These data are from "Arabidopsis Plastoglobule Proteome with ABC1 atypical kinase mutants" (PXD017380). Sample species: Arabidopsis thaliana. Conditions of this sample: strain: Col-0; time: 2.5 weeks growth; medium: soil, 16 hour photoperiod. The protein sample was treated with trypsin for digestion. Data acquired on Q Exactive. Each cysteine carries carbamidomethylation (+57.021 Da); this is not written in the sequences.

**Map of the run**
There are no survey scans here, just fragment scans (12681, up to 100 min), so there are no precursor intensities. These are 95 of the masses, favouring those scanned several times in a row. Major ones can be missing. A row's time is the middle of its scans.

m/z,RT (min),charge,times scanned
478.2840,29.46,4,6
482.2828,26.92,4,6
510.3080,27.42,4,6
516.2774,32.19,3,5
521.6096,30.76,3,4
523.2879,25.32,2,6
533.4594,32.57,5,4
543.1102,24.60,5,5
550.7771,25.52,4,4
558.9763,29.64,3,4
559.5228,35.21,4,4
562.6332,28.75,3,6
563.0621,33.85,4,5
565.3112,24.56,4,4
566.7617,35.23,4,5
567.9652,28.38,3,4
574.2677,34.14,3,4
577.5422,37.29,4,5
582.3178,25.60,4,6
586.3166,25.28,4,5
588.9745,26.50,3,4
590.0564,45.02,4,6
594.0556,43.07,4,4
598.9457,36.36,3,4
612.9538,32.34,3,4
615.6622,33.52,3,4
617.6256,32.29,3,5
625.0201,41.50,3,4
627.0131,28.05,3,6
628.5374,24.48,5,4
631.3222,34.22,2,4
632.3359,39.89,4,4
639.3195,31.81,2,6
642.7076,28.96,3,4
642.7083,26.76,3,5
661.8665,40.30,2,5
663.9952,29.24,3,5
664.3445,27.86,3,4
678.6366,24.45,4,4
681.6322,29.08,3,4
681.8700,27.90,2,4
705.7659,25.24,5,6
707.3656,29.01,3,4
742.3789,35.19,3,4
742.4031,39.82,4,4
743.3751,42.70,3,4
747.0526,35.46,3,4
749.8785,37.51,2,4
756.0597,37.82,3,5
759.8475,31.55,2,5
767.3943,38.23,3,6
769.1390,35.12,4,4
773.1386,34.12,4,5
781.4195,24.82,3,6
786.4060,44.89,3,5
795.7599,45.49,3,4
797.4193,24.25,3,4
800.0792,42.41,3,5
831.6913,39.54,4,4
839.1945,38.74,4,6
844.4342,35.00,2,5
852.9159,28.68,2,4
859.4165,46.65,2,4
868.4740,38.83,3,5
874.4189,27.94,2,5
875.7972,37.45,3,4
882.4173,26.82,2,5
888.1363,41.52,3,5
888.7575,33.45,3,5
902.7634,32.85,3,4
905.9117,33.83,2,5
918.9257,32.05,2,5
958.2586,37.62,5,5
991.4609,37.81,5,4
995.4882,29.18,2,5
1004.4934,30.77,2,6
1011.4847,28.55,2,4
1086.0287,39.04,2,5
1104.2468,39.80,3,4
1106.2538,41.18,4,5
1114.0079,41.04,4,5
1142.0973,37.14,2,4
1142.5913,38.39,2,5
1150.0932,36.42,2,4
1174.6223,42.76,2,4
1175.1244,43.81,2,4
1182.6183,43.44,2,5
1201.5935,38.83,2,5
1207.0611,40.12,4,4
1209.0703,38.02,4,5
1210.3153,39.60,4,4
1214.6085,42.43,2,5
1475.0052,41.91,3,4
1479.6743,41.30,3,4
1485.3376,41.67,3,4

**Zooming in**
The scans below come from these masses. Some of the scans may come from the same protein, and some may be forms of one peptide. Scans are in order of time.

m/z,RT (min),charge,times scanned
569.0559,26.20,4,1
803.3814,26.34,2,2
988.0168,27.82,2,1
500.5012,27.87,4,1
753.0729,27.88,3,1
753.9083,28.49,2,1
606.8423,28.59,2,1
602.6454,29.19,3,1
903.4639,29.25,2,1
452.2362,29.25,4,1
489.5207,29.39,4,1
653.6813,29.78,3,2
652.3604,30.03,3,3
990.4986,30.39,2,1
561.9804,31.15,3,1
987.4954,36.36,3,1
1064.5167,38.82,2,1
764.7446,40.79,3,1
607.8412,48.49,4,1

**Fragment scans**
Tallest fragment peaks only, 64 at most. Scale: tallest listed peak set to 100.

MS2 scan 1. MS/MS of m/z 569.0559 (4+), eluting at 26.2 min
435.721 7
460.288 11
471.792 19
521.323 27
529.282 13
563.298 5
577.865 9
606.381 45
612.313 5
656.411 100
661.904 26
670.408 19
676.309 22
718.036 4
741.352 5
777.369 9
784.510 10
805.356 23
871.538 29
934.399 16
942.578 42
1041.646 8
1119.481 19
Best match: AARETM[Oxidation]EEQGLVASKPVAITR
Probability: 99%
Identified fragments: 460.288 = y_4 | 471.792 = y_9^2 | 521.323 = y_10^2 | 529.282 = b_5 | 577.865 = y_11^2 | 606.381 = y_12^2 | 612.313 = b_6-CH4SO | 656.411 = y_6 | 661.904 = y_13-NH3^2 | 670.408 = y_13^2 | 676.309 = b_6 | 741.352 = b_7-CH4SO | 784.510 = y_7 | 805.356 = b_7 | 871.538 = y_8 | 934.399 = b_8 | 942.578 = y_9 | 1041.646 = y_10 | 1119.481 = b_10

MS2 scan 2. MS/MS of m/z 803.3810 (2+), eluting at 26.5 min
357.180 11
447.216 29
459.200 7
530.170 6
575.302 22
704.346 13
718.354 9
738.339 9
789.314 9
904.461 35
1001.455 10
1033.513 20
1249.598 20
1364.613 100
Best match: LQDSEESIEKPTTE
Probability: 99%
Identified fragments: 357.180 = b_3 | 447.216 = y_4 | 575.302 = y_5 | 704.346 = y_6 | 789.314 = b_7 | 904.461 = y_8 | 1033.513 = y_9 | 1249.598 = y_11 | 1364.613 = y_12

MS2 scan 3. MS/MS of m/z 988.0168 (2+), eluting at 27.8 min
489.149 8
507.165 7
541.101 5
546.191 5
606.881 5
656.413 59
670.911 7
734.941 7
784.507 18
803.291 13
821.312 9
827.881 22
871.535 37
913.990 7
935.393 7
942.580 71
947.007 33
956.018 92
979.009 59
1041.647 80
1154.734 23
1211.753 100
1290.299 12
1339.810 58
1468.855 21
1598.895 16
Relative to scan 1, this peptide measures about 298.18 Da lighter. Recurring here: scan 1's y_6, y_7, y_8, y_9 and y_10. Moved by the same mass: scan 1's b_10 to 821.312 (b_7 here).
Best match: ETM[Oxidation]EEQGLVASKPVAITR
Probability: 99%
Identified fragments: 656.413 = y_6 | 784.507 = y_7 | 803.291 = b_7-H2O | 821.312 = b_7 | 871.535 = y_8 | 942.580 = y_9 | 956.018 = parent-CH4SO^2 | 979.009 = parent-H2O^2 | 1041.647 = y_10 | 1154.734 = y_11 | 1211.753 = y_12 | 1339.810 = y_13 | 1468.855 = y_14

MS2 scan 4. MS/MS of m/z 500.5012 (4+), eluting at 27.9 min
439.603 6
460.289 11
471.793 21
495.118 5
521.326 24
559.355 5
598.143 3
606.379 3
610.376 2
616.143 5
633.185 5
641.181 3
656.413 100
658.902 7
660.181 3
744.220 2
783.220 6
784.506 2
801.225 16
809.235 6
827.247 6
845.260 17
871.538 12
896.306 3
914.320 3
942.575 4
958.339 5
Relative to scan 3, the neutral mass is about 23.96 Da heavier. Recurring here: scan 3's y_6, y_7, y_8 and y_9. Shifted by that mass: scan 3's b_7 to 845.260.
Best match: ETM[Oxidation]EEQGLVASKPVAITR + an aluminium ion in place of three protons (+23.958 Da) (site open)
Probability: 90%
Identified fragments: 460.289 = y_4 | 471.793 = y_9^2 | 521.326 = y_10^2 | 559.355 = y_5 | 606.379 = y_12^2 | 656.413 = y_6 | 660.181 = b_5 | 784.506 = y_7 | 827.247 = b_7-H2O | 845.260 = b_7 | 871.538 = y_8 | 942.575 = y_9 | 958.339 = b_8

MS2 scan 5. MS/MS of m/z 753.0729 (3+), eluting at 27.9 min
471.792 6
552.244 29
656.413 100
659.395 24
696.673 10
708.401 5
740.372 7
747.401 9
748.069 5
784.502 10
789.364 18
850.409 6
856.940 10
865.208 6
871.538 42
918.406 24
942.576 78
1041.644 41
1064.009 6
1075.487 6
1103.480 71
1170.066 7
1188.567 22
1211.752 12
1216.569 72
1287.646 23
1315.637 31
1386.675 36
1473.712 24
Compared with scan 1, the neutral mass is about 16.00 Da lighter. Shared peaks include scan 1's y_6, y_7, y_8, y_9, y_9^2 and y_10. Moved by the same mass: scan 1's b_7 to 789.364, b_8 to 918.406, b_10 to 1103.480.
Best match: AARETMEEQGLVASKPVAITR
Probability: 90%
Identified fragments: 471.792 = y_9^2 | 552.244 = b_10^2 | 656.413 = y_6 | 747.401 = parent-NH3^3 | 784.502 = y_7 | 789.364 = b_7 | 871.538 = y_8 | 918.406 = b_8 | 942.576 = y_9 | 1041.644 = y_10 | 1075.487 = a_10 | 1103.480 = b_10 | 1188.567 = a_11 | 1211.752 = y_12 | 1216.569 = b_11 | 1287.646 = a_12 | 1315.637 = b_12 | 1386.675 = b_13 | 1473.712 = b_14

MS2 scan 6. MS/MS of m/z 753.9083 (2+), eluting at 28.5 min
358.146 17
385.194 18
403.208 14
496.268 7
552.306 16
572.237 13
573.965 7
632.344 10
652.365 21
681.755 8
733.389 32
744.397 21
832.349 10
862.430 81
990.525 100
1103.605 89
Best match: AMTVLKETSEQLR via the M+1 peak
Probability: 99%
Identified fragments: 385.194 = b_4-H2O | 403.208 = b_4 | 552.306 = y_9^2 | 632.344 = y_5 | 652.365 = y_11^2 | 733.389 = y_6 | 744.397 = parent-H2O^2 | 862.430 = y_7 | 990.525 = y_8 | 1103.605 = y_9

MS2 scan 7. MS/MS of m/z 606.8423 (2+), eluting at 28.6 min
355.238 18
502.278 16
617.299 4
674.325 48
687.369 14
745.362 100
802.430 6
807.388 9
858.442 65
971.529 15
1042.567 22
Best match: AVALIAGDNNVR
Probability: 99%
Identified fragments: 355.238 = b_4 | 502.278 = y_4 | 617.299 = y_5 | 674.325 = y_6 | 745.362 = y_7 | 858.442 = y_8 | 971.529 = y_9 | 1042.567 = y_10

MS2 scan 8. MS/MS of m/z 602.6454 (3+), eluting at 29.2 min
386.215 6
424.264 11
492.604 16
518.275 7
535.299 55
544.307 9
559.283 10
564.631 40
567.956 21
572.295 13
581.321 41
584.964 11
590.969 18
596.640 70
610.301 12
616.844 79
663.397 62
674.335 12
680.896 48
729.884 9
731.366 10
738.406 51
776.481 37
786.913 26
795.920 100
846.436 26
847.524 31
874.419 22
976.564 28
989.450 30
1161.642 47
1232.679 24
Best match: NTDDKAGQEALKNVFR
Probability: 99%
Identified fragments: 424.264 = y_7^2 | 492.604 = y_13^3 | 518.275 = y_4-NH3 | 535.299 = y_4 | 544.307 = y_9-NH3^2 | 564.631 = y_15^3 | 581.321 = y_10^2 | 596.640 = parent-H2O^3 | 616.844 = y_11^2 | 663.397 = y_5 | 680.896 = y_12^2 | 738.406 = y_13^2 | 776.481 = y_6 | 786.913 = y_14-H2O^2 | 795.920 = y_14^2 | 846.436 = y_15^2 | 847.524 = y_7 | 976.564 = y_8 | 1161.642 = y_10 | 1232.679 = y_11

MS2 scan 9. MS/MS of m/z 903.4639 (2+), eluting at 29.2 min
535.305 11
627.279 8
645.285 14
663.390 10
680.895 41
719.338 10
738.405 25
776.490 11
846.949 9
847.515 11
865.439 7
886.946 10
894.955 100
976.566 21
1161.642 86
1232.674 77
Same neutral mass as scan 8, in a different charge state and at about the same time. The peaks in common include that scan's y_5, y_6, y_7, y_8, y_10, y_11, y_12^2 and y_13^2.
Best match: NTDDKAGQEALKNVFR
Probability: 99%
Identified fragments: 535.305 = y_4 | 627.279 = b_6-H2O | 645.285 = b_6 | 663.390 = y_5 | 680.895 = y_12^2 | 738.405 = y_13^2 | 776.490 = y_6 | 847.515 = y_7 | 894.955 = parent-NH3^2 | 976.566 = y_8 | 1161.642 = y_10 | 1232.674 = y_11

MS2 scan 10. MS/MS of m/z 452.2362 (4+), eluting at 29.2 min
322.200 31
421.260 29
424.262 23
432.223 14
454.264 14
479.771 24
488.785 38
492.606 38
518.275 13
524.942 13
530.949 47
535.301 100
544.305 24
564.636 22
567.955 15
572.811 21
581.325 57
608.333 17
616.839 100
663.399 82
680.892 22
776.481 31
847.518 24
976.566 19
Same neutral mass as scan 8, in a different charge state and at about the same time. Recurring here: that scan's y_7, y_7^2, y_8, y_10^2, y_11^2, y_12^2, y_13^3 and y_15^3.
Best match: NTDDKAGQEALKNVFR
Probability: 99%
Identified fragments: 421.260 = y_3 | 424.262 = y_7^2 | 454.264 = y_12^3 | 488.785 = y_8^2 | 492.606 = y_13^3 | 518.275 = y_4-NH3 | 530.949 = y_14^3 | 535.301 = y_4 | 544.305 = y_9-NH3^2 | 564.636 = y_15^3 | 572.811 = y_10-NH3^2 | 581.325 = y_10^2 | 608.333 = y_11-NH3^2 | 616.839 = y_11^2 | 663.399 = y_5 | 680.892 = y_12^2 | 776.481 = y_6 | 847.518 = y_7 | 976.566 = y_8

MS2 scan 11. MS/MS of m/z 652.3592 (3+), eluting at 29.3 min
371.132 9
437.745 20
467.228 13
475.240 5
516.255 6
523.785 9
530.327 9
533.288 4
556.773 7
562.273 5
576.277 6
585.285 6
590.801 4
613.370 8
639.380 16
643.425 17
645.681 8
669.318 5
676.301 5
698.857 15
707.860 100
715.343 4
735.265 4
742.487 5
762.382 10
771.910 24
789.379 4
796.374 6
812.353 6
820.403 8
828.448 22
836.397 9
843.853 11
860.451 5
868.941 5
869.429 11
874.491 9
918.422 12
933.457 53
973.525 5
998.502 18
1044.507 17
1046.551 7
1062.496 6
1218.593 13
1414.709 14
Best match: WLLKPVGDGDTRHIGYK
Probability: 90%
Identified fragments: 437.745 = y_7^2 | 698.857 = y_13-H2O^2 | 707.860 = y_13^2 | 771.910 = y_14^2 | 828.448 = y_15^2 | 874.491 = y_7 | 1046.551 = y_9 | 1218.593 = y_11 | 1414.709 = y_13

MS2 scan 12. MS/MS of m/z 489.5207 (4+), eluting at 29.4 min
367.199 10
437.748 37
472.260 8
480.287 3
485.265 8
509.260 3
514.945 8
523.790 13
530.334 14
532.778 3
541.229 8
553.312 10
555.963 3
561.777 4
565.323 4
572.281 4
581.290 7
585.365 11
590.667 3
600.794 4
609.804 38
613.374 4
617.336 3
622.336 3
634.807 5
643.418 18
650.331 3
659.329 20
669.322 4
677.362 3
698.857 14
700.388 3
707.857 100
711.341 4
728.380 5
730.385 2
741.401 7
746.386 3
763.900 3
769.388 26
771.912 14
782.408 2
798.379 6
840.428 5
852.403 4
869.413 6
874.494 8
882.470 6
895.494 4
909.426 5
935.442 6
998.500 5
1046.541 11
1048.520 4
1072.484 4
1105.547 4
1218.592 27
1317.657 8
Same neutral mass as scan 11, in a different charge state and at about the same time. The peaks in common include that scan's y_7, y_7^2, y_9, y_11, y_13^2 and y_14^2.
Best match: WLLKPVGDGDTRHIGYK
Probability: 99%
Identified fragments: 367.199 = y_3 | 437.748 = y_7^2 | 480.287 = y_4 | 485.265 = parent-NH3^4 | 514.945 = y_14^3 | 532.778 = b_10-NH3^2 | 541.229 = internal-PVGDGD | 572.281 = y_10-H2O^2 | 581.290 = y_10^2 | 600.794 = y_11-H2O^2 | 609.804 = y_11^2 | 617.336 = y_5 | 650.331 = y_12-H2O^2 | 659.329 = y_12^2 | 698.857 = y_13-H2O^2 | 707.857 = y_13^2 | 771.912 = y_14^2 | 874.494 = y_7 | 1046.541 = y_9 | 1218.592 = y_11 | 1317.657 = y_12

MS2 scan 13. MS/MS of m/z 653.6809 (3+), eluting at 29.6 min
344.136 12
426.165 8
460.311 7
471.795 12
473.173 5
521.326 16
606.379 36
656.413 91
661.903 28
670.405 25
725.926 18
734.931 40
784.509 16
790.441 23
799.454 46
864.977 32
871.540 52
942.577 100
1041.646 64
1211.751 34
Against scan 3, the neutral mass is about 16.00 Da lighter. Recurring here: scan 3's y_6, y_7, y_8, y_9, y_10 and y_12.
Best match: ETMEEQGLVASKPVAITR
Probability: 99%
Identified fragments: 471.795 = y_9^2 | 473.173 = b_4-H2O | 521.326 = y_10^2 | 606.379 = y_12^2 | 656.413 = y_6 | 670.405 = y_13^2 | 725.926 = y_14-H2O^2 | 734.931 = y_14^2 | 784.509 = y_7 | 790.441 = y_15-H2O^2 | 799.454 = y_15^2 | 864.977 = y_16^2 | 871.540 = y_8 | 942.577 = y_9 | 1041.646 = y_10 | 1211.751 = y_12

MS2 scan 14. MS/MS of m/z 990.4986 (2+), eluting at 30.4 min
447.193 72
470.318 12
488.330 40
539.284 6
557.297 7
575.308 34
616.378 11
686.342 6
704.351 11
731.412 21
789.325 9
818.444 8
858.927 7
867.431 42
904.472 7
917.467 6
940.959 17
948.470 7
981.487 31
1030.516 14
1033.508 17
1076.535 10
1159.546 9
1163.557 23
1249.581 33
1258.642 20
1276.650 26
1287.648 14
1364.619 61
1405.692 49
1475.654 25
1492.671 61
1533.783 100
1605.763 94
Compared with scan 2, this peptide measures about 374.24 Da heavier. The peaks in common include scan 2's y_5, y_6, y_8, y_9, y_11 and y_12. Shifted by that mass: that scan's b_3 to 731.412 (b_6 here), b_7 to 1163.557 (b_10 here).
Best match: VFKLQDSEESIEKPTTE
Probability: 99%
Identified fragments: 470.318 = b_4-H2O | 488.330 = b_4 | 557.297 = y_5-H2O | 575.308 = y_5 | 616.378 = b_5 | 686.342 = y_6-H2O | 704.351 = y_6 | 731.412 = b_6 | 818.444 = b_7 | 858.927 = y_15-NH3^2 | 867.431 = y_15^2 | 904.472 = y_8 | 940.959 = y_16^2 | 981.487 = parent-H2O^2 | 1033.508 = y_9 | 1076.535 = b_9 | 1163.557 = b_10 | 1249.581 = y_11 | 1258.642 = b_11-H2O | 1276.650 = b_11 | 1364.619 = y_12 | 1405.692 = b_12 | 1475.654 = y_13-NH3 | 1492.671 = y_13 | 1533.783 = b_13 | 1605.763 = y_14

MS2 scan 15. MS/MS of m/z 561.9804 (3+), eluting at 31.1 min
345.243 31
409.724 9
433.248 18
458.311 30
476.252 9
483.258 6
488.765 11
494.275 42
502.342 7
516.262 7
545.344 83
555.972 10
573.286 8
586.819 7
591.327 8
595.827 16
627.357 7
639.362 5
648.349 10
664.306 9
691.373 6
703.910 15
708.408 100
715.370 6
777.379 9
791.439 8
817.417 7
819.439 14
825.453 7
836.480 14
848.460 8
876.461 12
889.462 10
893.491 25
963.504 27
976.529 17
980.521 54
Best match: DKHIPLSGQYSILGR
Probability: 98%
Identified fragments: 458.311 = y_4 | 483.258 = internal-PLSGQ | 488.765 = b_9^2 | 494.275 = b_4 | 545.344 = y_5 | 555.972 = parent-H2O^3 | 586.819 = y_11-H2O^2 | 591.327 = b_5 | 595.827 = y_11^2 | 691.373 = y_6-NH3 | 708.408 = y_6 | 791.439 = b_7 | 819.439 = y_7-NH3 | 836.480 = y_7 | 848.460 = b_8 | 876.461 = y_8-NH3 | 893.491 = y_8 | 963.504 = y_9-NH3 | 976.529 = b_9 | 980.521 = y_9

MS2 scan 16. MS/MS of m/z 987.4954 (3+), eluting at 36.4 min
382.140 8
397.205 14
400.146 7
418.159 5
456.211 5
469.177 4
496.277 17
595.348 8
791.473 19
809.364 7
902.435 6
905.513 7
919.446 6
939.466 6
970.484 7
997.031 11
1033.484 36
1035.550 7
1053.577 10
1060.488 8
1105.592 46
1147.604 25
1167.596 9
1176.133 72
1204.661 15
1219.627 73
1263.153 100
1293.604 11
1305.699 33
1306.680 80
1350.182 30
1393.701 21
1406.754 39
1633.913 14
Best match: SSSSSSSGSTLEETVKTTVAENPVVVYSK
Probability: 99%
Identified fragments: 397.205 = y_3 | 418.159 = b_5-H2O | 496.277 = y_4 | 595.348 = y_5 | 791.473 = y_7 | 905.513 = y_8 | 919.446 = b_19-H2O^2 | 997.031 = y_18^2 | 1053.577 = y_19^2 | 1105.592 = y_10 | 1147.604 = y_21^2 | 1167.596 = y_22-NH3^2 | 1176.133 = y_22^2 | 1204.661 = y_11 | 1219.627 = y_23^2 | 1263.153 = y_24^2 | 1305.699 = y_12 | 1306.680 = y_25^2 | 1350.182 = y_26^2 | 1393.701 = y_27^2 | 1406.754 = y_13 | 1633.913 = y_15

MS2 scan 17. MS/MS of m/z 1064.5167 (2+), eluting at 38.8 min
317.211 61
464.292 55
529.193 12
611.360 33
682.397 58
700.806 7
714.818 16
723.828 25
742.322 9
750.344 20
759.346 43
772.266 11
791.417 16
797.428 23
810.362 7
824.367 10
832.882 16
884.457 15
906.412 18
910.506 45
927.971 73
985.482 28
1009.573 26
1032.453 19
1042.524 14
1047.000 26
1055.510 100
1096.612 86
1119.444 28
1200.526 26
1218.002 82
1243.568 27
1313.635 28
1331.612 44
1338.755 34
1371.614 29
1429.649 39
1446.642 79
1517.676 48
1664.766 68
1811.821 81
Best match: GTDSGENENKSVLDAFFLGK
Probability: 99%
Identified fragments: 464.292 = y_4 | 529.193 = b_6-H2O | 611.360 = y_5 | 682.397 = y_6 | 714.818 = b_14-H2O^2 | 723.828 = b_14^2 | 750.344 = b_15-H2O^2 | 759.346 = b_15^2 | 772.266 = b_8-H2O | 791.417 = y_14^2 | 797.428 = y_7 | 824.367 = b_16-NH3^2 | 832.882 = b_16^2 | 884.457 = y_16^2 | 906.412 = b_17^2 | 910.506 = y_8 | 927.971 = y_17^2 | 985.482 = y_18^2 | 1009.573 = y_9 | 1055.510 = parent-H2O^2 | 1096.612 = y_10 | 1119.444 = b_11 | 1200.526 = b_12-H2O | 1331.612 = b_13 | 1338.755 = y_12 | 1446.642 = b_14 | 1517.676 = b_15 | 1664.766 = b_16 | 1811.821 = b_17

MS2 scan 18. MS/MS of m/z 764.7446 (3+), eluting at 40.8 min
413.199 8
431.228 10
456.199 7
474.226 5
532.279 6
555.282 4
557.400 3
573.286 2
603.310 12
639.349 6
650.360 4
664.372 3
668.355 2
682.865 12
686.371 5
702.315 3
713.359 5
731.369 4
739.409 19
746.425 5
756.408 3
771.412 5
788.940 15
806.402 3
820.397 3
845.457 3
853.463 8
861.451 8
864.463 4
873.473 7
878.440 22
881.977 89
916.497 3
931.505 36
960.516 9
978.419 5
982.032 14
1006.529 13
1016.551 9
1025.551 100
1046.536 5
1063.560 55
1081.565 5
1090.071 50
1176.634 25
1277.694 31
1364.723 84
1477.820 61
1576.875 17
Best match: IESTVGEVLSTIGKFQAEQQK
Probability: 99%
Identified fragments: 413.199 = b_4-H2O | 532.279 = y_4 | 603.310 = y_5 | 639.349 = y_11^2 | 682.865 = y_12^2 | 713.359 = y_6-H2O | 731.369 = y_6 | 739.409 = y_13^2 | 788.940 = y_14^2 | 845.457 = b_16^2 | 853.463 = y_15^2 | 873.473 = y_16-NH3^2 | 878.440 = y_7 | 881.977 = y_16^2 | 931.505 = y_17^2 | 982.032 = y_18^2 | 1006.529 = y_8 | 1016.551 = y_19-H2O^2 | 1025.551 = y_19^2 | 1046.536 = y_9-NH3 | 1063.560 = y_9 | 1081.565 = y_20-NH3^2 | 1090.071 = y_20^2 | 1176.634 = y_10 | 1277.694 = y_11 | 1364.723 = y_12 | 1477.820 = y_13 | 1576.875 = y_14

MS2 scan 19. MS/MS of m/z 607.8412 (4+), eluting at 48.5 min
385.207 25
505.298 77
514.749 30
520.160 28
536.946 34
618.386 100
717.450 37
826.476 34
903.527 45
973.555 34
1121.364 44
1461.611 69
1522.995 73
Best match: ALAEVINERIESTVGEVLSTIGK
Probability: 60%
Identified fragments: 385.207 = b_4 | 505.298 = y_5 | 618.386 = y_6 | 717.450 = y_7

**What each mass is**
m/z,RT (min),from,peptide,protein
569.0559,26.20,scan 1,AARETM[Oxidation]EEQGLVASKPVAITR,At4g13200
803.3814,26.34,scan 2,LQDSEESIEKPTTE,hypothetical protein (A0A7G2EBX1)
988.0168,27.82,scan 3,ETM[Oxidation]EEQGLVASKPVAITR,At4g13200
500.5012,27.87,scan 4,ETM[Oxidation]EEQGLVASKPVAITR with an aluminium ion in place of three protons (+23.958 Da); the site is not settled,At4g13200
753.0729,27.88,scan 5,AARETMEEQGLVASKPVAITR,At4g13200
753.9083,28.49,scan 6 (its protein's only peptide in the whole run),AMTVLKETSEQLR via the M+1 peak,FAX3 (rests on one peptide)
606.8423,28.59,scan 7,AVALIAGDNNVR,CSD3
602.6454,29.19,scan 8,NTDDKAGQEALKNVFR,SDH5
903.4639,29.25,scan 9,NTDDKAGQEALKNVFR,SDH5
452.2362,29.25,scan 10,NTDDKAGQEALKNVFR,SDH5
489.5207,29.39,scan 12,WLLKPVGDGDTRHIGYK,hypothetical protein (A0A7G2EBX1)
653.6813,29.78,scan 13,ETMEEQGLVASKPVAITR,At4g13200
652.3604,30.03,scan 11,WLLKPVGDGDTRHIGYK,hypothetical protein (A0A7G2EBX1)
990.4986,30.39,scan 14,VFKLQDSEESIEKPTTE,hypothetical protein (A0A7G2EBX1)
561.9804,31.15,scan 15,DKHIPLSGQYSILGR,CSD3
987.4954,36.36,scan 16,SSSSSSSGSTLEETVKTTVAENPVVVYSK,GRXS12
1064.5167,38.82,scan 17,GTDSGENENKSVLDAFFLGK,At4g13200
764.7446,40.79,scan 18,IESTVGEVLSTIGKFQAEQQK,At4g13200
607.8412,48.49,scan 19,ALAEVINERIESTVGEVLSTIGK (uncertain),"At4g13200, if the peptide is right"

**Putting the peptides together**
- Scans 1, 3, 4, 5, 13, 17 and 18: 4 peptides of Uncharacterized protein At4g13200, chloroplastic (At4g13200, Q8LDV3). These scans cover residues 61-80, 90-110 and 130-150 of its 185 residues. Scan 19 may belong here too.
- Scans 2, 11, 12 and 14: 3 peptides of hypothetical protein (AT9943_LOCUS7317, A0A7G2EBX1). These scans cover residues 718-734 and 824-840 of its 840 residues.
- Scans 7 and 15: 2 peptides of Superoxide dismutase [Cu-Zn] 3 (CSD3, Q9FK60). These scans cover residues 10-21 and 106-120 of its 164 residues.